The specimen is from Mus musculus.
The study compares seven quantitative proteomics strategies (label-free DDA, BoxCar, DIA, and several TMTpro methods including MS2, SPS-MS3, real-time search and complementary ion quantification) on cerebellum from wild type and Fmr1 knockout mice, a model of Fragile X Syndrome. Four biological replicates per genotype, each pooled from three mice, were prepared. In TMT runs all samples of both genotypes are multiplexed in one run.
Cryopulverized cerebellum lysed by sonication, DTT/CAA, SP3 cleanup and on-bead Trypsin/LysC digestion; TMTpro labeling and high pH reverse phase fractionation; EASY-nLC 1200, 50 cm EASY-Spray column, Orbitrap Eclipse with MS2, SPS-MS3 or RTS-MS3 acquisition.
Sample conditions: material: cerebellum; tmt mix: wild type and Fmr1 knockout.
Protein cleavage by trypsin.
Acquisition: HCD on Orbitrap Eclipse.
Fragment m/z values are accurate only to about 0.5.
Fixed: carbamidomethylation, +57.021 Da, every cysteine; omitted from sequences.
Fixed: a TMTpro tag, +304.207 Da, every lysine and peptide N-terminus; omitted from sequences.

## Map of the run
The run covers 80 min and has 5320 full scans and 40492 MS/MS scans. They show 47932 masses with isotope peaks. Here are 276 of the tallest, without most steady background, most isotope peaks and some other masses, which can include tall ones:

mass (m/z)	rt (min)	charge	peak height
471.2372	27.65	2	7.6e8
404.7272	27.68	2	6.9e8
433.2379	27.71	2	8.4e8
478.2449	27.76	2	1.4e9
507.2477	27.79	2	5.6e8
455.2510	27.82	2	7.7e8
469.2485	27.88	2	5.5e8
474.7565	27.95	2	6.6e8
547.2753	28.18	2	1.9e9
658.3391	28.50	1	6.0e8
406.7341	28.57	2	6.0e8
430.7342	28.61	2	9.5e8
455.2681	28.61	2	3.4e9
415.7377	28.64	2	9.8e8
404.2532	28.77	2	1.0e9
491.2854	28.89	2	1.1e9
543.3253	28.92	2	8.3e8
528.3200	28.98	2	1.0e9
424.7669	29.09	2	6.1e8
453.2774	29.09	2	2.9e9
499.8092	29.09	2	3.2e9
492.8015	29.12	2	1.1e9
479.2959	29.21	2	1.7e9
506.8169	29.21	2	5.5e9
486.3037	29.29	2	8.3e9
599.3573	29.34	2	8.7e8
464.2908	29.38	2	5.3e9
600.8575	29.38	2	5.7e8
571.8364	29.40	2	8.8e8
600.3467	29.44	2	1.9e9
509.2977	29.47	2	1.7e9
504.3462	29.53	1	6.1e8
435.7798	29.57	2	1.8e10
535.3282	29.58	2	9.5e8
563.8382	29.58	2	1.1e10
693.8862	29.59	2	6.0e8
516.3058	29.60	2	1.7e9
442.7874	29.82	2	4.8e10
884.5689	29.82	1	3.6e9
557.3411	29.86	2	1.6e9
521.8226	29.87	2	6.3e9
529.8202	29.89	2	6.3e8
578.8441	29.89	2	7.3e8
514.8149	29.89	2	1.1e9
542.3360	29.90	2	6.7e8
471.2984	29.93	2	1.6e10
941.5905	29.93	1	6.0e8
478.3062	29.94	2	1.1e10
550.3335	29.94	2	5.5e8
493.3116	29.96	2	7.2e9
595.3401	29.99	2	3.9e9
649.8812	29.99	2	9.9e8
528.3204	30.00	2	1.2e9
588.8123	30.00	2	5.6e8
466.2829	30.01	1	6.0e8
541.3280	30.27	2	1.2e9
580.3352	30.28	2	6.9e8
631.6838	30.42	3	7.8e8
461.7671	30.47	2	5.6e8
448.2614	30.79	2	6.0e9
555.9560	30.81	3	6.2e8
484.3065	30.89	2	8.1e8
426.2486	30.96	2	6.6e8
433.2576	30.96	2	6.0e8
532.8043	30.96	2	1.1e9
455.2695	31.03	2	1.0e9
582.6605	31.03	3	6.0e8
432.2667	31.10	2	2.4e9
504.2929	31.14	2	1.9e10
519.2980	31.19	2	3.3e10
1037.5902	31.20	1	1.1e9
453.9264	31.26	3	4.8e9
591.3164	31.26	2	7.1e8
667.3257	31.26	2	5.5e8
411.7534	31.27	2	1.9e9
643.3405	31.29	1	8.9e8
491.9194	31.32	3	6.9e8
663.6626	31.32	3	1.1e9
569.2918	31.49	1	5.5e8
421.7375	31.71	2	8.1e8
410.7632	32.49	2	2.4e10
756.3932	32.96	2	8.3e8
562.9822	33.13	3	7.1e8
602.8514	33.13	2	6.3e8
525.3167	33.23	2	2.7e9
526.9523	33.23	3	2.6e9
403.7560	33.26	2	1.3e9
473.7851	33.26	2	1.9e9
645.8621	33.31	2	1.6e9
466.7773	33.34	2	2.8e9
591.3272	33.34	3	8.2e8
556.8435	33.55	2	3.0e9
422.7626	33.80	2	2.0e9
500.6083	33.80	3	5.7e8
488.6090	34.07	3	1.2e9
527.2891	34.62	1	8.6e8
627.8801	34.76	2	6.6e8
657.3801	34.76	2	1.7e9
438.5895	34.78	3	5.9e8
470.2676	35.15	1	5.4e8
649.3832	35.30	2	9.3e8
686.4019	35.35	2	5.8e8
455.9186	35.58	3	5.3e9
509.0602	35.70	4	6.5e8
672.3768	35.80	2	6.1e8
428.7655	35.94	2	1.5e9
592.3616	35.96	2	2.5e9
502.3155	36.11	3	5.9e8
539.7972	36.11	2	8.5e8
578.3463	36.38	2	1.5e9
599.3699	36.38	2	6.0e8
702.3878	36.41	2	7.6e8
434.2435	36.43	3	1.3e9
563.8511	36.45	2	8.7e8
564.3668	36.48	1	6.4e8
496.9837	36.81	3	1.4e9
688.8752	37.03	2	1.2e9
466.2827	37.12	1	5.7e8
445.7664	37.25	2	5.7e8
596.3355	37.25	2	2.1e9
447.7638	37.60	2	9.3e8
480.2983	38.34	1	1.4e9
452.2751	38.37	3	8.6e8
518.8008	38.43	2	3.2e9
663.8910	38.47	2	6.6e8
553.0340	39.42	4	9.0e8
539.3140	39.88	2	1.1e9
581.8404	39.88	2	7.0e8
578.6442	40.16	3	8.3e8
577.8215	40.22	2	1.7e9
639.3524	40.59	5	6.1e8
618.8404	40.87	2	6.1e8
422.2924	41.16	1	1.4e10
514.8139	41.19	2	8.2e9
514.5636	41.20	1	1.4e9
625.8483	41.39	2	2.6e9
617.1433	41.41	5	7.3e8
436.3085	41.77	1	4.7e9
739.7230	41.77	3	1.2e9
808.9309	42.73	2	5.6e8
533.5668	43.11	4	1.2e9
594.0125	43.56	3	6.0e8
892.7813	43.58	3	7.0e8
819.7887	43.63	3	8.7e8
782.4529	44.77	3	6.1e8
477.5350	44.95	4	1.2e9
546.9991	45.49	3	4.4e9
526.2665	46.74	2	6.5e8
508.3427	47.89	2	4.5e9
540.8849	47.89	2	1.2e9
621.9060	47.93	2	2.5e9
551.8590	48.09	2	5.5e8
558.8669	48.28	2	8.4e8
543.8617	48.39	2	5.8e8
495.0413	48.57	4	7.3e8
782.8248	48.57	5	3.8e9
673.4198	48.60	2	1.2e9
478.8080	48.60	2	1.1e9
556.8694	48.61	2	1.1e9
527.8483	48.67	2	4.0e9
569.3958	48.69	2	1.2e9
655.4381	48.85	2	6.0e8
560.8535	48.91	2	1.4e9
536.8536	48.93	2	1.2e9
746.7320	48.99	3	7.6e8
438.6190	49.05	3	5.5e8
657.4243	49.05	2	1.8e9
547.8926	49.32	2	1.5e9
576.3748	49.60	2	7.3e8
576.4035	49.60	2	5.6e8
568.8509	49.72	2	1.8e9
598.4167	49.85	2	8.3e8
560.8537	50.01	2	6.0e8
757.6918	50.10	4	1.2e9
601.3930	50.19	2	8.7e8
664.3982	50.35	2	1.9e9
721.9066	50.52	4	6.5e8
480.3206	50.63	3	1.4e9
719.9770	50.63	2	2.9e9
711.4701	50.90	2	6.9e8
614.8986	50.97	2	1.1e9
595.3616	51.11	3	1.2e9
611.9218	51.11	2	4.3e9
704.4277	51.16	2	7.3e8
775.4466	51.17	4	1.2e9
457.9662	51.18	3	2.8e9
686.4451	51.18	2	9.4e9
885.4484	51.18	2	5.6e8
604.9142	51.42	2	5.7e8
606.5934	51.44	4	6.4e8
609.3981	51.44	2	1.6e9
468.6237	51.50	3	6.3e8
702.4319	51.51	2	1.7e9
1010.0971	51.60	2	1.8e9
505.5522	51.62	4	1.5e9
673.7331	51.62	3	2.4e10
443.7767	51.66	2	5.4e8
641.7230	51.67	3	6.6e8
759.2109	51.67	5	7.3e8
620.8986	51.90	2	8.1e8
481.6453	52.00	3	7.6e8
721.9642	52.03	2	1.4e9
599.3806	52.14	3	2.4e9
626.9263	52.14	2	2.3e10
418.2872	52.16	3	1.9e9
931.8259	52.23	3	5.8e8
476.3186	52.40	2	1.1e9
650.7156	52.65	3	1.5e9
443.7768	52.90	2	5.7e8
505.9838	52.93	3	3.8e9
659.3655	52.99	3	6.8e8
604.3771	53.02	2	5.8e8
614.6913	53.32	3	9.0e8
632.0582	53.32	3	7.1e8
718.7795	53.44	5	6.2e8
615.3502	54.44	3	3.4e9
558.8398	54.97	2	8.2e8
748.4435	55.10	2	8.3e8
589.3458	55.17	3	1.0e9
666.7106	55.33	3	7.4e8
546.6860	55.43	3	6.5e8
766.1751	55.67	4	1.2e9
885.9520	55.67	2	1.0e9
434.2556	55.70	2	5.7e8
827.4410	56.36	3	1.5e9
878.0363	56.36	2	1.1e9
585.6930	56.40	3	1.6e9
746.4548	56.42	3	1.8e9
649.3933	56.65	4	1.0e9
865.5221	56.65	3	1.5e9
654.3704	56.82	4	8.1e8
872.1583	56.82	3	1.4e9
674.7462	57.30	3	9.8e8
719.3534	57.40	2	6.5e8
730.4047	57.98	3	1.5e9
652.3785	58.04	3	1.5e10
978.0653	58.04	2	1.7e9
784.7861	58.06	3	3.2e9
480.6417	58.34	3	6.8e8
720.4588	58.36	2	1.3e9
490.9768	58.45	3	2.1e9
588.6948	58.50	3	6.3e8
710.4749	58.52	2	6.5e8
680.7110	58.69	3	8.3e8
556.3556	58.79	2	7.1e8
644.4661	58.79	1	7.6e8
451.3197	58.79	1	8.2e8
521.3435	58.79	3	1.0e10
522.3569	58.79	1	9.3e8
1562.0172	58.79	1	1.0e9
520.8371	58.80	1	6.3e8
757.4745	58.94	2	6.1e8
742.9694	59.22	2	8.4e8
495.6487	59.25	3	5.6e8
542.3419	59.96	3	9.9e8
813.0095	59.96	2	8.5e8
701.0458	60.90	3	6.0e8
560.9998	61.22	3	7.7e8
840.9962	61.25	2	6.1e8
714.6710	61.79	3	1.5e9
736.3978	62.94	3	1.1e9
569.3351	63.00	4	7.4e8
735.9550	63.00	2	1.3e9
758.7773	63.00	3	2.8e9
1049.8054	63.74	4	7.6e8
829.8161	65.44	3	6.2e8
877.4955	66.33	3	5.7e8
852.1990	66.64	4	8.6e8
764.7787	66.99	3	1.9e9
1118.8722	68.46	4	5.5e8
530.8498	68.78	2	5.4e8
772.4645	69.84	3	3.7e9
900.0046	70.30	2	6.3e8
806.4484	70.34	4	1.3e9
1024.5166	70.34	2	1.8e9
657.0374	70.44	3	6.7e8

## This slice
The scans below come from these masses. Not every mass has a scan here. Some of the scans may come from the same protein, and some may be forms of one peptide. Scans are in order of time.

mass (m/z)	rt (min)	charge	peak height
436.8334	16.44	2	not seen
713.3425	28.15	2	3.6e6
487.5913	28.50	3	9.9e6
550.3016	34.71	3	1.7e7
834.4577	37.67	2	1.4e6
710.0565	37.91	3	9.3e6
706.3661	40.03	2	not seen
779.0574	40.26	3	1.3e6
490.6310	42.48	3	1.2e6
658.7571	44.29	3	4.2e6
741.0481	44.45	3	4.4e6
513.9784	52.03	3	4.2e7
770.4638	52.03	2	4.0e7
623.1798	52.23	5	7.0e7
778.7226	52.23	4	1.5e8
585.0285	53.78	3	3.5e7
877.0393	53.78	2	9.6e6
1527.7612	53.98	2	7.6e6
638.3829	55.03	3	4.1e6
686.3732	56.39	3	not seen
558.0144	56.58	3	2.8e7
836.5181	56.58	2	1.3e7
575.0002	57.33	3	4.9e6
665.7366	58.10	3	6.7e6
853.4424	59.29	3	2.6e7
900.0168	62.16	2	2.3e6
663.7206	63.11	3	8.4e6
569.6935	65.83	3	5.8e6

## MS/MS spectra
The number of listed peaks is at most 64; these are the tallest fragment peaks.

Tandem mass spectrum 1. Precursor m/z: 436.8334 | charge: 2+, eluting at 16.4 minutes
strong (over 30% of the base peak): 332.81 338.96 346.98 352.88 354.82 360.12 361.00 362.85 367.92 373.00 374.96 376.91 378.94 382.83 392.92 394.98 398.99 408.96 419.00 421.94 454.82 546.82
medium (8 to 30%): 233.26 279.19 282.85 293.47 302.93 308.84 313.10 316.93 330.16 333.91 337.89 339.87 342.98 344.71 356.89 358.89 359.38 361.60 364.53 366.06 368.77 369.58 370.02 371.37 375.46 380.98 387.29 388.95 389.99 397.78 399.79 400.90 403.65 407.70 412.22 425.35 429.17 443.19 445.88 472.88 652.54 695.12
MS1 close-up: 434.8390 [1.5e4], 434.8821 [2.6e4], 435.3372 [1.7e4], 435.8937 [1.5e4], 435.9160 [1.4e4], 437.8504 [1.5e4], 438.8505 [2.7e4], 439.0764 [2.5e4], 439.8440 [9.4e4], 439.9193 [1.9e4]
Fragment assignments: no ion series assigned
Plausible peptides: no confident match

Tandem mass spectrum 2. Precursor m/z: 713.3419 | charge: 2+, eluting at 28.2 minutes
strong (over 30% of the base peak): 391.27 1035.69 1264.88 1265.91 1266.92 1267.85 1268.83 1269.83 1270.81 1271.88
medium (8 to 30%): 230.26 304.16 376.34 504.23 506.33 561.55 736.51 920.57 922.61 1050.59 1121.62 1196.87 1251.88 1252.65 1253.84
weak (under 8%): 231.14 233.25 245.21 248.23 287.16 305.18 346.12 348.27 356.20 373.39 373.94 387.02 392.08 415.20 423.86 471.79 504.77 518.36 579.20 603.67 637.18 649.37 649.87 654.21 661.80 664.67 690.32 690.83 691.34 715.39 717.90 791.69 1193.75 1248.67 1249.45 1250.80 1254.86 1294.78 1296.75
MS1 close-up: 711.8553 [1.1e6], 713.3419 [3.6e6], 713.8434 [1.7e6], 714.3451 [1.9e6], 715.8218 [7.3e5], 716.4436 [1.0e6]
Fragment assignments: 391.27 is y3, 1035.69 is b7, 736.51 is y6, 376.34 is b1, 1251.88 is b9, 1050.59 is y9, 506.33 is y4, 920.57 is b6, 922.61 is y8, 304.16 is y2, 504.23 is b2, 561.55 is b3, 690.32 is b4, 791.69 is b5, 287.16 is y2-NH3, 373.39 is y3-H2O, 392.08 is y3 13C, 348.27 is a1
Plausible peptides:
  AQGETEDSER (confidence 0.99)

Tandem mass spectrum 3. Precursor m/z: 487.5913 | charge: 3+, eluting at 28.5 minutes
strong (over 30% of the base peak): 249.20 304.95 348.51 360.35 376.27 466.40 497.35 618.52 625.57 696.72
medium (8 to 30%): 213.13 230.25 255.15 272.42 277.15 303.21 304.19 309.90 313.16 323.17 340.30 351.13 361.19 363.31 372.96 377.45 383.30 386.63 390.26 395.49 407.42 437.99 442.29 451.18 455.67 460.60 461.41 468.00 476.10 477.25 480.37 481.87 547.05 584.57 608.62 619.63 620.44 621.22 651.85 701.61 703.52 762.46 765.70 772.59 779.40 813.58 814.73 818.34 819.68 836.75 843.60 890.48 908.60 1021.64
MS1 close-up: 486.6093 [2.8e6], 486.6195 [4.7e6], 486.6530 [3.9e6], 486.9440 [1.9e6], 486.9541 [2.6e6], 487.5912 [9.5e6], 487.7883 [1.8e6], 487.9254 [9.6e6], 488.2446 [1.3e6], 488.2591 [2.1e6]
Fragment assignments: 497.35 is y4, 618.52 is b3, 360.35 is y3, 376.27 is b1, 696.72 is y6, 625.57 is y5, 249.20 is y4(2+), 348.51 is a1 or y6(2+), 481.87 is precursor-H2O(3+), 619.63 is b3 13C, 836.75 is b5, 480.37 is y4-NH3, 765.70 is b4, 361.19 is y3 13C, 377.45 is b1 13C, 303.21 is y2, 843.60 is y7
Plausible peptides:
  AIEM[Oxidation]AQHGQR (confidence 0.99)

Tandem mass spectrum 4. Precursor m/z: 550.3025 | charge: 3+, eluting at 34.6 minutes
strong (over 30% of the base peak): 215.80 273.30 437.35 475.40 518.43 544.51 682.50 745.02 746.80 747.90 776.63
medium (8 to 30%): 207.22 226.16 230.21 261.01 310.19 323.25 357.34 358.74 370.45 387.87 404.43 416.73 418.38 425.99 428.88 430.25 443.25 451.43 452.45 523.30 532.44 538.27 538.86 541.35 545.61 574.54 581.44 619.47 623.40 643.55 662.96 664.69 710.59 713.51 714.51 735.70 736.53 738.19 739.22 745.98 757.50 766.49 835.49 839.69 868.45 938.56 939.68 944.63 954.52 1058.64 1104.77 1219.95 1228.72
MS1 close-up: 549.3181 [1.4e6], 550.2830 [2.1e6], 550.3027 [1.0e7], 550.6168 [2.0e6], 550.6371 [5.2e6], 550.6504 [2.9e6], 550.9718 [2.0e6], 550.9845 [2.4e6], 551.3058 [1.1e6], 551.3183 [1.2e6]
Fragment assignments: 437.35 is y7(2+), 776.63 is b5, 215.80 is y3(2+), 475.40 is b2, 544.51 is precursor-H2O(3+), 273.30 is y4(2+), 738.19 is b11(2+), 404.43 is b1, 430.25 is y3, 574.54 is b3, 387.87 is y6(2+), 623.40 is y11(2+), 538.27 is y9(2+), 643.55 is b4-H2O or y5-NH3, 1104.77 is b8
Plausible peptides:
  VAVSDVNDDVRR (confidence 0.99)

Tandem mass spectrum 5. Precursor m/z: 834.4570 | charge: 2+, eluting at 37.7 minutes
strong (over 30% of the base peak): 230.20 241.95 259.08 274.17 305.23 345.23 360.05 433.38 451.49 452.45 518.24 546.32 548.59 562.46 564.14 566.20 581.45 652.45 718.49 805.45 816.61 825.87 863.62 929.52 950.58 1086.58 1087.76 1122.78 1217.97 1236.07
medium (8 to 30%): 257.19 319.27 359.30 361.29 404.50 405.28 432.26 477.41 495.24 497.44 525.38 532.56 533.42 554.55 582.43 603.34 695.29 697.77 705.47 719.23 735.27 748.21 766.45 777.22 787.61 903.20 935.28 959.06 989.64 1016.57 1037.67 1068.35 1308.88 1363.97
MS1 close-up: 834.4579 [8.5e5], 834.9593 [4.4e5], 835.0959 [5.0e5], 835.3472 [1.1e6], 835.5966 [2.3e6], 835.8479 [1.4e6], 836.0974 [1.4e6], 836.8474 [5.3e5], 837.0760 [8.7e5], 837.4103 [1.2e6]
Fragment assignments: 825.87 is precursor-H2O(2+), 718.49 is b4, 451.49 is y1, 433.38 is b1, 546.32 is b2, 863.62 is y5, 805.45 is b5, 950.58 is y6, 1122.78 is y8, 566.20 is y2, 452.45 is y1 13C, 766.45 is y4, 533.42 is y7(2+), 432.26 is y5(2+), 787.61 is b5-H2O, 603.34 is b3, 695.29 is y3
Plausible peptides:
  QLGDSPAEDK (confidence 0.99)

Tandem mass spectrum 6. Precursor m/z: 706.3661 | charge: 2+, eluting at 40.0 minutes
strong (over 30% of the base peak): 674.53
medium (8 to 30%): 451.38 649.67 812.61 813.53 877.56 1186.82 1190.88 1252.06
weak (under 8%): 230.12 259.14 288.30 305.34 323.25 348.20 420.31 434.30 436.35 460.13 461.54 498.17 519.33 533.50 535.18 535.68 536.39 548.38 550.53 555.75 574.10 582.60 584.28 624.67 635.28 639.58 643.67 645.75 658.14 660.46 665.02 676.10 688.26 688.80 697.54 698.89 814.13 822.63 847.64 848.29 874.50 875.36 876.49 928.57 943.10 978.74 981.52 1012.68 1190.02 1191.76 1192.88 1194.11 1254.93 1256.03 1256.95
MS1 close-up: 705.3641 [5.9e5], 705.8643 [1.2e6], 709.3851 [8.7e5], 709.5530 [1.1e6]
Fragment assignments: no ion series assigned
Plausible peptides: no peptide assigned

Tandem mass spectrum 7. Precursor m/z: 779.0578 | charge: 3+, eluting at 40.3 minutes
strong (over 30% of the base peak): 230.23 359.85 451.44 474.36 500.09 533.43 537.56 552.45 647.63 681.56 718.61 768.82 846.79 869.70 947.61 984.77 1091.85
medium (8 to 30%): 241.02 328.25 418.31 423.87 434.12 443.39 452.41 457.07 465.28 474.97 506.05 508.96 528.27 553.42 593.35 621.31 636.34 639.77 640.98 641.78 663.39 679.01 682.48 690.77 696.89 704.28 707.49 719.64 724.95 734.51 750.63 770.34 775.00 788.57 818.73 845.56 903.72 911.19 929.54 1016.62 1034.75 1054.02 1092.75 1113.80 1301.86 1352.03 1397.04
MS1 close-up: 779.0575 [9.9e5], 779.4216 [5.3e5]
Fragment assignments: 552.45 is y2, 846.79 is b5, 451.44 is y1, 768.82 is y4, 718.61 is b4, 537.56 is b8-H2O(2+), 681.56 is y3, 647.63 is b3, 869.70 is y5, 533.43 is b2, 984.77 is y6, 1091.85 is b8, 947.61 is b6, 1034.75 is b7, 1352.03 is b10, 553.42 is y2 13C, 452.41 is y1 13C, 418.31 is b1, 1113.80 is y7, 750.63 is y4-H2O, 719.64 is b4 13C, 1092.75 is b8 13C, 682.48 is y3 13C, 1301.86 is y9
Plausible peptides:
  LDNAQTSGMEDTSETK (confidence 0.99)

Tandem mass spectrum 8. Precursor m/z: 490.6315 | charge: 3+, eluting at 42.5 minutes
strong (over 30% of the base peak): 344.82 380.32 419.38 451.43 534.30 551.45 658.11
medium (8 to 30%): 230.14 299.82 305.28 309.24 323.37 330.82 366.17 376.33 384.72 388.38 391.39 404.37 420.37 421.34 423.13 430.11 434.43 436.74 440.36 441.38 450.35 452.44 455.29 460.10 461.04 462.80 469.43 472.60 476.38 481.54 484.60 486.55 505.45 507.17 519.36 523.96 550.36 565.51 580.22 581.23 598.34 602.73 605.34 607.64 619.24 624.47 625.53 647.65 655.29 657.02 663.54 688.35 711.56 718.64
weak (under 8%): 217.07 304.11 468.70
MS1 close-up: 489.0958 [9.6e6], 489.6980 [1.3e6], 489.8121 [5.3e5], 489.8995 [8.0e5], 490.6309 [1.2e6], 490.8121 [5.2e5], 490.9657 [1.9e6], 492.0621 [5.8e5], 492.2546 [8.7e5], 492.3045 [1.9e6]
Fragment assignments: 344.82 is b3(2+), 551.45 is b2, 451.43 is y1, 380.32 is b4(2+), 534.30 is y6(2+), 404.37 is b1, 598.34 is y2, 711.56 is y3, 452.44 is y1 13C, 376.33 is a1
Plausible peptides:
  VFHALM[Oxidation]K (confidence 0.99)

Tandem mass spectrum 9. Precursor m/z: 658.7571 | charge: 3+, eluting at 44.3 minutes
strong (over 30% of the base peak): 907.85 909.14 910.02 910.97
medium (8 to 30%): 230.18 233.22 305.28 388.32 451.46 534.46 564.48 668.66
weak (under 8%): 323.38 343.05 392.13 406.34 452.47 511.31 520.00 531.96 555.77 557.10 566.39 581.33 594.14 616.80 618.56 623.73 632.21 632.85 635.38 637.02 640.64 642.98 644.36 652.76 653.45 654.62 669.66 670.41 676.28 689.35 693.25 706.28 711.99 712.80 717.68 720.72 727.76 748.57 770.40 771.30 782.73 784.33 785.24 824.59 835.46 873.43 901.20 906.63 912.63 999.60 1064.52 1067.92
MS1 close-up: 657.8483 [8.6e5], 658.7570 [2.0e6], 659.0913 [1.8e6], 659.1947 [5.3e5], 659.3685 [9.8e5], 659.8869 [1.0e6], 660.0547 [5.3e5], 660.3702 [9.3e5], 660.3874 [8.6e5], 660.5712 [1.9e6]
Fragment assignments: 907.85 is y5, 534.46 is b4(2+), 451.46 is y1, 564.48 is y2, 406.34 is b1, 452.47 is y1 13C, 635.38 is b3
Plausible peptides:
  TTQKPVFLK (confidence 0.95)

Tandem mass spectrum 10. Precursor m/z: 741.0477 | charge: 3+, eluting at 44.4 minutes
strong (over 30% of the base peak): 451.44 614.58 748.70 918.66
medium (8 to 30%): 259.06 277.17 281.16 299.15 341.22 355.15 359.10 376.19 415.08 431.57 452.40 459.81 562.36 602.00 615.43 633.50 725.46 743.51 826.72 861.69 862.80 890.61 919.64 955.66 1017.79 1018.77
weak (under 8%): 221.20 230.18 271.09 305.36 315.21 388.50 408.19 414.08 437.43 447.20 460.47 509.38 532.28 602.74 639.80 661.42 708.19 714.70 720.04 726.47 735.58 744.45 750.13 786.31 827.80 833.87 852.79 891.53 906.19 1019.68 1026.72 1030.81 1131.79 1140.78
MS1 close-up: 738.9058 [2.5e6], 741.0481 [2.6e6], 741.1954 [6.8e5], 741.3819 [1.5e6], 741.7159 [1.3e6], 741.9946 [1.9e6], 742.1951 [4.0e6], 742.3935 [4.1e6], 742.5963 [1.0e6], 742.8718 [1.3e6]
Fragment assignments: 748.70 is b5, 451.44 is y1, 918.66 is b7, 614.58 is y2, 743.51 is y3, 861.69 is b6, 459.81 is b7(2+), 602.00 is b10(2+), 633.50 is b4, 1017.79 is b8, 919.64 is b7 13C, 890.61 is y4, 615.43 is y2 13C, 376.19 is b1, 562.36 is b3, 431.57 is b6(2+), 862.80 is b6 13C, 452.40 is y1 13C, 1018.77 is b8 13C, 725.46 is y3-H2O, 891.53 is y4 13C, 1131.79 is b9, 744.45 is y3 13C, 509.38 is b8(2+)
Plausible peptides:
  AADADIGVNAEM[Oxidation]EYK (confidence 0.99)

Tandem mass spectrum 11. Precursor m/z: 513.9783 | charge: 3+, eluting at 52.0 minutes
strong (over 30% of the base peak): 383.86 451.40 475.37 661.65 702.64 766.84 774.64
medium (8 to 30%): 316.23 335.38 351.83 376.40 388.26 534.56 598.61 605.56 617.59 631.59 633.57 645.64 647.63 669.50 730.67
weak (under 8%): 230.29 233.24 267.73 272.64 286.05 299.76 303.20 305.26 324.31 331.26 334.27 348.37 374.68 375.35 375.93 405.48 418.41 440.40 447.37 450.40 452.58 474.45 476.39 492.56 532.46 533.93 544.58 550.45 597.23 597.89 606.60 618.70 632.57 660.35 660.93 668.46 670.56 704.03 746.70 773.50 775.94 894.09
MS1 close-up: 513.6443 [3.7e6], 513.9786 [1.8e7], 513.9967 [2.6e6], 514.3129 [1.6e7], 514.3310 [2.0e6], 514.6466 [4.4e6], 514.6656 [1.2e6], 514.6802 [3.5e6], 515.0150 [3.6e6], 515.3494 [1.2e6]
Fragment assignments: 661.65 is b3, 383.86 is y4(2+), 475.37 is b2, 774.64 is b4, 451.40 is y1, 766.84 is y4, 598.61 is y2, 376.40 is b1, 669.50 is y3, 633.57 is a3, 335.38 is y3(2+), 476.39 is b2 13C, 670.56 is y3 13C, 447.37 is a2, 348.37 is a1, 452.58 is y1 13C, 440.40 is y5(2+)
Plausible peptides:
  AVWLPAM[Oxidation]K (confidence 0.99)

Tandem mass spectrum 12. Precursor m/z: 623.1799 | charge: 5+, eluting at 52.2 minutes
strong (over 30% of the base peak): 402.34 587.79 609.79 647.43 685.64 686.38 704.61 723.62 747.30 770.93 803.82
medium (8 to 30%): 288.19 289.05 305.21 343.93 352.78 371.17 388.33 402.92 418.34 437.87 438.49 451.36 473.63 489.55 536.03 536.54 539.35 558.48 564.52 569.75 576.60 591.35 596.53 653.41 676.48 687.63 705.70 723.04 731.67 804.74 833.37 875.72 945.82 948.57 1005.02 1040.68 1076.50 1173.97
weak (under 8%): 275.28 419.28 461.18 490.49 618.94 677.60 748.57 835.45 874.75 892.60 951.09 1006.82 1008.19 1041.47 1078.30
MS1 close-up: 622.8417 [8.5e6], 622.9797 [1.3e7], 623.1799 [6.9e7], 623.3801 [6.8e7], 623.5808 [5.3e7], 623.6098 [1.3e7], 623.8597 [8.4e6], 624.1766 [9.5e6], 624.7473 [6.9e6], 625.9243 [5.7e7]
Fragment assignments: 609.79 is y11(3+), 704.61 is b4, 770.93 is y16(3+), 647.43 is y12(3+), 685.64 is y13(3+), 587.79 is y8(2+) or b9(2+), 705.70 is b4 13C, 489.55 is b2, 558.48 is b3-H2O, 418.34 is b1, 576.60 is b3, 451.36 is y1, 945.82 is b7, 687.63 is b4-NH3, 1173.97 is y8 or b9, 419.28 is b1 13C, 461.18 is y5(2+), 490.49 is b2 13C, 874.75 is b6
Plausible peptides:
  IASQVAALDLGYKPGVEAIRK (confidence 0.99)

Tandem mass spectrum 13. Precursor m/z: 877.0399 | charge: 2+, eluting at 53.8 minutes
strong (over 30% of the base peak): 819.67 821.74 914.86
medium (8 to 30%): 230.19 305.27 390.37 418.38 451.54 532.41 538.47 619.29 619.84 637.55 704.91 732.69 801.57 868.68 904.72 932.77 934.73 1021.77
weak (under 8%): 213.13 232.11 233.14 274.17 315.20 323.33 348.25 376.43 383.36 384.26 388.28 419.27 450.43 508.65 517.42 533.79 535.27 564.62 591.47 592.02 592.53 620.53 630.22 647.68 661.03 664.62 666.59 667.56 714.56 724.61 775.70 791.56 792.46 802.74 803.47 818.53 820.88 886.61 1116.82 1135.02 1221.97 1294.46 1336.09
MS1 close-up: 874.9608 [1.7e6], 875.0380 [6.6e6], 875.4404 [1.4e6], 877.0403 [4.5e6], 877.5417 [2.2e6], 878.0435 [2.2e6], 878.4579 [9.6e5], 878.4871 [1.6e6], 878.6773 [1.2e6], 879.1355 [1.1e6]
Fragment assignments: 821.74 is y5, 819.67 is b5, 914.86 is b6-H2O, 538.47 is y2, 451.54 is y1, 932.77 is b6, 801.57 is b5-H2O, 732.69 is b4, 418.38 is b1, 532.41 is b2, 390.37 is a1, 1021.77 is y7, 904.72 is a6, 619.29 is b3, 934.73 is y6, 637.55 is y3, 724.61 is y4, 714.56 is b4-H2O, 591.47 is a3, 1336.09 is y10, 1221.97 is y9, 1135.02 is y8, 419.27 is b1 13C
Plausible peptides:
  LNSLSIPSVSK (confidence 0.99)

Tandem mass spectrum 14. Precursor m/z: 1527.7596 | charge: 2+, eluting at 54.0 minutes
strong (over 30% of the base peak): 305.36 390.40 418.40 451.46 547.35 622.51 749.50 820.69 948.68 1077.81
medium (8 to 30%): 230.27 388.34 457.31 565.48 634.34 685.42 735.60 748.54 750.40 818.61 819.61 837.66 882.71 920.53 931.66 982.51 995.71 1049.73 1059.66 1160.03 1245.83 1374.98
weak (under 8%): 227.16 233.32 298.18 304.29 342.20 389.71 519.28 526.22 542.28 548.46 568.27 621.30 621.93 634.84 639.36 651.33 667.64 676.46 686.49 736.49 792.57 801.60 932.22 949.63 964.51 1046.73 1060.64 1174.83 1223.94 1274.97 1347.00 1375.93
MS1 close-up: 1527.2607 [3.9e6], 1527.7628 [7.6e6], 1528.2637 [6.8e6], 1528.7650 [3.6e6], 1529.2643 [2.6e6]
Fragment assignments: 1077.81 is b7, 749.50 is b4, 418.40 is b1, 948.68 is b6, 622.51 is y3, 820.69 is b5, 547.35 is b2, 451.46 is y1, 390.40 is a1, 735.60 is y4, 1374.98 is b10, 750.40 is b4 13C, 931.66 is b6-NH3, 1049.73 is a7, 565.48 is y2, 920.53 is a6, 634.34 is b3, 1245.83 is b9, 1059.66 is b7-H2O, 995.71 is y6, 882.71 is y5, 1174.83 is b8, 792.57 is a5, 949.63 is b6 13C, 736.49 is y4 13C, 1375.93 is b10 13C, 1223.94 is y8
Plausible peptides:
  IESDAQEPAEPEDDLDIM[Oxidation]LGNK selected as M+1 (confidence 0.99)

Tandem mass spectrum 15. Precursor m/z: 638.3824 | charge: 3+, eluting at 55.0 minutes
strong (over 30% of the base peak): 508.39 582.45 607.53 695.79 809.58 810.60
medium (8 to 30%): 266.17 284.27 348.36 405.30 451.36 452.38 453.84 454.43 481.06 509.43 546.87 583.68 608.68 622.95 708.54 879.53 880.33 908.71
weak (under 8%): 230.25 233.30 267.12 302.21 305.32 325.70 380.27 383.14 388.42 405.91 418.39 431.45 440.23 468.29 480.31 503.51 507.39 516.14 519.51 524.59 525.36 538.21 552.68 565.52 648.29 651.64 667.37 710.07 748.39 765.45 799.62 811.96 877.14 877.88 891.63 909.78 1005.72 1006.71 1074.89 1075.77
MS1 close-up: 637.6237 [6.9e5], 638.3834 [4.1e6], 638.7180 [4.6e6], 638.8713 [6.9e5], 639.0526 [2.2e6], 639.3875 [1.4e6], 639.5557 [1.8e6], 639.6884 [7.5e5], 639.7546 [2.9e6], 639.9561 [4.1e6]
Fragment assignments: 809.58 is b4, 508.39 is y2, 810.60 is b4 13C, 582.45 is b2, 607.53 is y3, 451.36 is y1, 509.43 is y2 13C, 708.54 is y4, 453.84 is b5(2+), 405.30 is b4(2+), 348.36 is b3(2+), 908.71 is y6, 546.87 is b7(2+), 608.68 is y3 13C, 452.38 is y1 13C, 503.51 is b6(2+), 1005.72 is b6, 468.29 is b1, 891.63 is y6-NH3, 1006.71 is b6 13C
Plausible peptides:
  YNINPVSLTVGK (confidence 0.99)

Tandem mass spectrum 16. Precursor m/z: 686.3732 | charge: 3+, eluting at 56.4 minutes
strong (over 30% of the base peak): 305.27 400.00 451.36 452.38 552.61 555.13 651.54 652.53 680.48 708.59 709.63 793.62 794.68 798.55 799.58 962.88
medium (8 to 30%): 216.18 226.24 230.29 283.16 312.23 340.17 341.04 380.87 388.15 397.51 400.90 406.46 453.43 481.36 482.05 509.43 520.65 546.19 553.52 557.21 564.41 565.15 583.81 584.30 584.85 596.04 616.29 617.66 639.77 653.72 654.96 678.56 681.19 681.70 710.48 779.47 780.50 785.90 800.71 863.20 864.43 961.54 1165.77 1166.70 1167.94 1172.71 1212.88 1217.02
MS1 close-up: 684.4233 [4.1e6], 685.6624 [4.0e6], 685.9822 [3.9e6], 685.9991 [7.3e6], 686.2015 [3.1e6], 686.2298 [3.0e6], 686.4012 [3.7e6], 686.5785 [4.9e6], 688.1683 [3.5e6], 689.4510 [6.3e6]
Fragment assignments: 552.61 is y2, 400.00 is b5(2+), 451.36 is y1, 708.59 is y4, 651.54 is y3, 798.55 is b5, 709.63 is y4 13C, 452.38 is y1 13C, 680.48 is precursor-H2O(3+), 555.13 is b7(2+), 553.52 is y2 13C, 961.54 is b6, 779.47 is y5, 1165.77 is b8, 406.46 is b1, 226.24 is y1(2+)
Plausible peptides:
  TGGMM[Oxidation]YFGLAGVTK (confidence 0.60)
  TGGM[Oxidation]MYFGLAGVTK (confidence 0.40)

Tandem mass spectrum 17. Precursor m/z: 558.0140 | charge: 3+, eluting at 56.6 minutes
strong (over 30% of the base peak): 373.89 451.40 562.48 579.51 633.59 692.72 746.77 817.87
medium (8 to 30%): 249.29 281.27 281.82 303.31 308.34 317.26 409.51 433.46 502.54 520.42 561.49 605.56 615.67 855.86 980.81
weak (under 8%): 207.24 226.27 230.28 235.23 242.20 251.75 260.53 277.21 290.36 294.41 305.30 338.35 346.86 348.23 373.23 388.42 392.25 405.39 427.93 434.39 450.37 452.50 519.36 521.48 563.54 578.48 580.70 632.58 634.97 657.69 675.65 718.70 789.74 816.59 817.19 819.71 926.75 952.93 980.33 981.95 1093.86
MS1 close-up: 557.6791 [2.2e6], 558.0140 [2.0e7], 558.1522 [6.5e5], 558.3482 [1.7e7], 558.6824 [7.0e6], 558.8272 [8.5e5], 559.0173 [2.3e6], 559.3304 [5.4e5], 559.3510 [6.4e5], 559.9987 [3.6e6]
Fragment assignments: 817.87 is b5, 633.59 is b3, 579.51 is y2, 451.40 is y1, 746.77 is b4, 373.89 is b4(2+), 692.72 is y3, 562.48 is y2-NH3, 980.81 is b6, 520.42 is b2, 409.51 is b5(2+), 855.86 is y4, 561.49 is y2-H2O, 502.54 is b2-H2O, 605.56 is a3, 615.67 is b3-H2O, 433.46 is b1, 926.75 is y5, 452.50 is y1 13C, 981.95 is b6 13C, 580.70 is y2 13C, 521.48 is b2 13C, 563.54 is y2-NH3 13C, 1093.86 is b7, 675.65 is y3-NH3, 405.39 is a1, 434.39 is b1 13C
Plausible peptides:
  QSIIAYLQK (confidence 0.99)

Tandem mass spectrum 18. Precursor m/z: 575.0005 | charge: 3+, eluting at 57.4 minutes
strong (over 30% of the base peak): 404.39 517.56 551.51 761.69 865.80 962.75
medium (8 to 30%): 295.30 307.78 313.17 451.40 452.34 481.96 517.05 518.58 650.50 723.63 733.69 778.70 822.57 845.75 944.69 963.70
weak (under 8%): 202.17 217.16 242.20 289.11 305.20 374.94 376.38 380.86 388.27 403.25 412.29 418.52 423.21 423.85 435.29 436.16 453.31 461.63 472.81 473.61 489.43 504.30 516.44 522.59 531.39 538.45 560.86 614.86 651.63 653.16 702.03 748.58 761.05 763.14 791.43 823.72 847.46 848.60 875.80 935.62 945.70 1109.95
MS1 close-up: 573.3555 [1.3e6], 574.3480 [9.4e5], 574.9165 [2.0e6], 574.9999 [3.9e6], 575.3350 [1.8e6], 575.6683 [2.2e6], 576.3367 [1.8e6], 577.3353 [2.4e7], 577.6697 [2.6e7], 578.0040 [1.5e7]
Fragment assignments: 517.56 is b2, 761.69 is b4, 962.75 is y8, 551.51 is y4, 865.80 is y7, 404.39 is b1, 650.50 is y5, 733.69 is a4, 778.70 is y6, 481.96 is y8(2+), 944.69 is y8-H2O, 518.58 is b2 13C, 963.70 is y8 13C, 651.63 is y5 13C, 376.38 is a1, 1109.95 is y9
Plausible peptides:
  VLPFPSQVVYNR (confidence 0.99)

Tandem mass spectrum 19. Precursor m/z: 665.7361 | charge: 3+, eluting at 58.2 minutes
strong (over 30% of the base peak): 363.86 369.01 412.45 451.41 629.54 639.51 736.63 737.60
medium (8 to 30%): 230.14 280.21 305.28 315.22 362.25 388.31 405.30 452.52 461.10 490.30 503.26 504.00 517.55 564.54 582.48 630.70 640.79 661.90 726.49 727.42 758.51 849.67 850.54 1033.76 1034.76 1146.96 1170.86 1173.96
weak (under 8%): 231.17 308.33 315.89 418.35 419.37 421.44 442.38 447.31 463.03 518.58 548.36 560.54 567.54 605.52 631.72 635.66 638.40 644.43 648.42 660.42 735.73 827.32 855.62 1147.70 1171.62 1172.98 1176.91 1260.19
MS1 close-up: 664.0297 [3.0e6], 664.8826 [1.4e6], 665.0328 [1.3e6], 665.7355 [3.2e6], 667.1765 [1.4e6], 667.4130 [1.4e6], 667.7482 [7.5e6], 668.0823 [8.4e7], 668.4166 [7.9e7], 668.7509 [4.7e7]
Fragment assignments: 629.54 is b4, 363.86 is b5(2+), 736.63 is y4, 412.45 is b6(2+), 737.60 is y4 13C, 451.41 is y1, 639.51 is y3, 369.01 is y4(2+), 1033.76 is b8, 582.48 is y2, 461.10 is b7(2+), 726.49 is b5, 517.55 is b8(2+), 1034.76 is b8 13C, 849.67 is y5, 564.54 is y2-H2O, 452.52 is y1 13C, 362.25 is b1, 727.42 is b5 13C, 1146.96 is b9, 1172.98 is y8, 635.66 is y9(2+)
Plausible peptides:
  GPP[Oxidation]GPPPLILPGMK (confidence 0.70)

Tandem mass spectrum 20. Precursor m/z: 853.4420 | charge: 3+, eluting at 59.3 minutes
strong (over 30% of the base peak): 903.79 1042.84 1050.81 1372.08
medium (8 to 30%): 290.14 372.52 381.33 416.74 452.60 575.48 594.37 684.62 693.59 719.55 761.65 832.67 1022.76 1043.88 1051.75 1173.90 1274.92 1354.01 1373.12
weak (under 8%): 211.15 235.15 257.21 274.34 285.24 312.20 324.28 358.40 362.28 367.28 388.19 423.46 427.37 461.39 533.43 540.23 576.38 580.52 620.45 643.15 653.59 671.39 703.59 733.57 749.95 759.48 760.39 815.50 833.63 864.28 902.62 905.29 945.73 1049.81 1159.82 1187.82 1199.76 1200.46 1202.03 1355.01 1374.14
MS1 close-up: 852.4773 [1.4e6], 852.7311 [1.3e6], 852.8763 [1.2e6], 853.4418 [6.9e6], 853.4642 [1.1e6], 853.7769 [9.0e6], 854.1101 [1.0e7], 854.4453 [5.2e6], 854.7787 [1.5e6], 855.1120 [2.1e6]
Fragment assignments: 1372.08 is y13, 903.79 is b6, 1042.84 is y10, 1050.81 is b7, 290.14 is y2, 832.67 is y8 or b5, 575.48 is b3, 1373.12 is y13 13C, 761.65 is b4, 1274.92 is y12, 1043.88 is y10 13C, 594.37 is y17-H2O(3+) or b8(2+), 1173.90 is y11, 1022.76 is a7, 719.55 is y7, 1354.01 is y13-H2O, 452.60 is b6(2+), 1051.75 is b7 13C, 684.62 is b10-H2O(2+), 693.59 is b10(2+), 620.45 is y6, 461.39 is b2, 1355.01 is y13-H2O 13C, 1187.82 is b8, 362.28 is b1, 1049.81 is y19(2+), 533.43 is y5, 945.73 is y9, 643.15 is b9(2+), 576.38 is b3 13C
Plausible peptides:
  GVNWAAFHPTMPLIVSGADDR (confidence 0.99)

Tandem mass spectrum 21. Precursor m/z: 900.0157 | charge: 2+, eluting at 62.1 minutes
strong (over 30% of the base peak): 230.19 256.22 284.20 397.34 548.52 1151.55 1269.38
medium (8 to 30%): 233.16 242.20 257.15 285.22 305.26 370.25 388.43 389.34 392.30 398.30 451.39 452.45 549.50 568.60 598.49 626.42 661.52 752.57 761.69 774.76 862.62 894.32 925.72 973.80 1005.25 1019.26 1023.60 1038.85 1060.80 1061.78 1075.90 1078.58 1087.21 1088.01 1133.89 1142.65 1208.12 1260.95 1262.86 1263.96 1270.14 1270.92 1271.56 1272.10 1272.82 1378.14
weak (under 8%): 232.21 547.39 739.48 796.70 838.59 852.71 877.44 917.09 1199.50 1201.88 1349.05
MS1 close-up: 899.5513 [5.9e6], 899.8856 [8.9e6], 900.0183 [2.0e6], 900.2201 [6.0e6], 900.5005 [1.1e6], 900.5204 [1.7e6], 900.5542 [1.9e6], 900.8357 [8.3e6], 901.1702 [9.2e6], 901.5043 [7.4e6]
Fragment assignments: 451.39 is y1, 925.72 is b6, 1038.85 is b7, 598.49 is y2 or a3, 761.69 is y3, 392.30 is b1, 626.42 is b3, 452.45 is y1 13C, 1260.95 is y8, 1060.80 is y6, 1201.88 is b8, 739.48 is b4, 1349.05 is b9, 796.70 is b5
Plausible peptides:
  SFSLGEIYFK (confidence 0.90)

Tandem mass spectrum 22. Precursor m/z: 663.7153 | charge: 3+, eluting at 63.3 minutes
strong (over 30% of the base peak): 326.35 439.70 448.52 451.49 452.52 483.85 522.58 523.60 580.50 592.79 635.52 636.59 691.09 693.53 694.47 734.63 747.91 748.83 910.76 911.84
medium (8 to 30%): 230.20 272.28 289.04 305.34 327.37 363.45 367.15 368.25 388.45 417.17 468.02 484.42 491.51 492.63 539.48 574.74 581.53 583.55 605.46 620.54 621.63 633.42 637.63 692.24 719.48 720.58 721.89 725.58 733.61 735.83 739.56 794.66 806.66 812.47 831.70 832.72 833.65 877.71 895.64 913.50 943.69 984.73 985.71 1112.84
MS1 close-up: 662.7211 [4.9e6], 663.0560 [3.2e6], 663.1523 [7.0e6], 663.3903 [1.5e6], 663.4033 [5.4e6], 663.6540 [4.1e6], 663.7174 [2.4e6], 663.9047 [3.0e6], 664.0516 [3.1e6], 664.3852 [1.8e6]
Fragment assignments: 451.49 is y1, 580.50 is y2, 592.79 is b8(2+), 693.53 is y3, 439.70 is y5(2+), 483.85 is b6-H2O(2+), 725.58 is b3, 539.48 is b2, 812.47 is b4, 895.64 is b5-H2O, 806.66 is y4, 913.50 is b5, 984.73 is b6, 581.53 is y2 13C, 1112.84 is b7, 583.55 is b8-H2O(2+), 985.71 is b6 13C, 877.71 is y5
Plausible peptides:
  FSWSTAQAILEK (confidence 0.99)

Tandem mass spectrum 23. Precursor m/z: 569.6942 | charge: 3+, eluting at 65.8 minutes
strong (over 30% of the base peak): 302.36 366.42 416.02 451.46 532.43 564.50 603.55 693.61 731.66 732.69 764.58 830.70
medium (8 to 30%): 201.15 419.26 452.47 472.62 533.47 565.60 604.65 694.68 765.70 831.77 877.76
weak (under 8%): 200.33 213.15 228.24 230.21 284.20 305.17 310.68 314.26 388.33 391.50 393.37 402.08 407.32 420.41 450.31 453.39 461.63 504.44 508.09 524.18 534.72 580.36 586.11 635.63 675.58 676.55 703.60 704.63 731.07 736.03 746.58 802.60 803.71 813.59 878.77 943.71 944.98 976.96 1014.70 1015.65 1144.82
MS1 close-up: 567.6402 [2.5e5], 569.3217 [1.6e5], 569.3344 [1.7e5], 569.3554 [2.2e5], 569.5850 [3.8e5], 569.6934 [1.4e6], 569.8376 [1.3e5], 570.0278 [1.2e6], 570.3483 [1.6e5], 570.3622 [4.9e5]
Fragment assignments: 731.66 is b4, 451.46 is y1, 416.02 is b5(2+), 366.42 is b4(2+), 302.36 is b3(2+), 564.50 is y2, 830.70 is b5, 532.43 is b2, 603.55 is b3, 764.58 is y4, 693.61 is y3, 732.69 is b4 13C, 472.62 is b6(2+), 831.77 is b5 13C, 765.70 is y4 13C, 452.47 is y1 13C, 565.60 is y2 13C, 877.76 is y5, 419.26 is b1, 694.68 is y3 13C, 533.47 is b2 13C, 604.65 is b3 13C, 508.09 is b7(2+), 878.77 is y5 13C, 675.58 is y3-H2O, 943.71 is b6, 703.60 is a4, 504.44 is a2, 1014.70 is b7, 420.41 is b1 13C, 746.58 is y4-H2O, 813.59 is b5-NH3
Plausible peptides:
  NIAQVLAELK (confidence 0.99)

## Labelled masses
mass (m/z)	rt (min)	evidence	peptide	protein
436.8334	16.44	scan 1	not assigned	-
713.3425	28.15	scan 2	AQGETEDSER	Med1
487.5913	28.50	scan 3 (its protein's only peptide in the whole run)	AIEM[Oxidation]AQHGQR	Brsk2 (rests on one peptide)
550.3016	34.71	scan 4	VAVSDVNDDVRR	Psmd1
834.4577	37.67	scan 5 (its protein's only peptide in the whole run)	QLGDSPAEDK	Znf703 (rests on one peptide)
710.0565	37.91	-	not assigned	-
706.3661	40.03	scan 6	not assigned	-
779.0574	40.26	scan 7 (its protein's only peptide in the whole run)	LDNAQTSGMEDTSETK	Rsf1 (rests on one peptide)
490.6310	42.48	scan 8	VFHALM[Oxidation]K	Sacs
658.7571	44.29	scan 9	TTQKPVFLK	Igf2r
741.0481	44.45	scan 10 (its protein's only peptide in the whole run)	AADADIGVNAEM[Oxidation]EYK	Cdh7 (rests on one peptide)
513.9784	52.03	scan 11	AVWLPAM[Oxidation]K	Ap1b1
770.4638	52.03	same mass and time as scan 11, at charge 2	AVWLPAM[Oxidation]K	Ap1b1
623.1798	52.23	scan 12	IASQVAALDLGYKPGVEAIRK	Ndufs1
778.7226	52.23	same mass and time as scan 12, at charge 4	IASQVAALDLGYKPGVEAIRK	Ndufs1
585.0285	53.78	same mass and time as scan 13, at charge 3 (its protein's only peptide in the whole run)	LNSLSIPSVSK	Camlg (rests on one peptide)
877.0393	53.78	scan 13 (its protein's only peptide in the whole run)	LNSLSIPSVSK	Camlg (rests on one peptide)
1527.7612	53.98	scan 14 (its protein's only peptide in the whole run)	IESDAQEPAEPEDDLDIM[Oxidation]LGNK selected as M+1	Eif2s2 (rests on one peptide)
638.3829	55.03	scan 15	YNINPVSLTVGK	Aass
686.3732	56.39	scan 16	TGGMM[Oxidation]YFGLAGVTK (site uncertain)	Dip2b
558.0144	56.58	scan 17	QSIIAYLQK	Copa
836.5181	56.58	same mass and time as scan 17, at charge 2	QSIIAYLQK	Copa
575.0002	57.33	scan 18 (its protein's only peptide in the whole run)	VLPFPSQVVYNR	Ust (rests on one peptide)
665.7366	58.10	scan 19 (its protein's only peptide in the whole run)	GPP[Oxidation]GPPPLILPGMK (uncertain)	Col4a2, if the peptide is right (rests on one peptide)
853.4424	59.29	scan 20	GVNWAAFHPTMPLIVSGADDR	Copa
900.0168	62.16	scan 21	SFSLGEIYFK	Igf2r
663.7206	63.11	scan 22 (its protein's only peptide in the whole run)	FSWSTAQAILEK	Rnaseh2a (rests on one peptide)
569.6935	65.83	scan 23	NIAQVLAELK	Ap1b1 (or a close relative)

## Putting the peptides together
- Scans 9 and 21: 2 peptides of Cation-independent mannose-6-phosphate receptor (Igf2r, Q07113). These scans cover residues 1329-1337 and 2140-2149 of its 2483 residues.
- Scans 11 and 23: 2 peptides of AP-1 complex subunit beta-1 (Ap1b1, O35643). These scans cover residues 350-359 and 718-725 of its 943 residues. 1 of the peptides could also come from a close relative.
- Scans 17 and 20: 2 peptides of Coatomer subunit alpha (Copa, Q8CIE6). These scans cover residues 207-227 and 623-631 of its 1224 residues.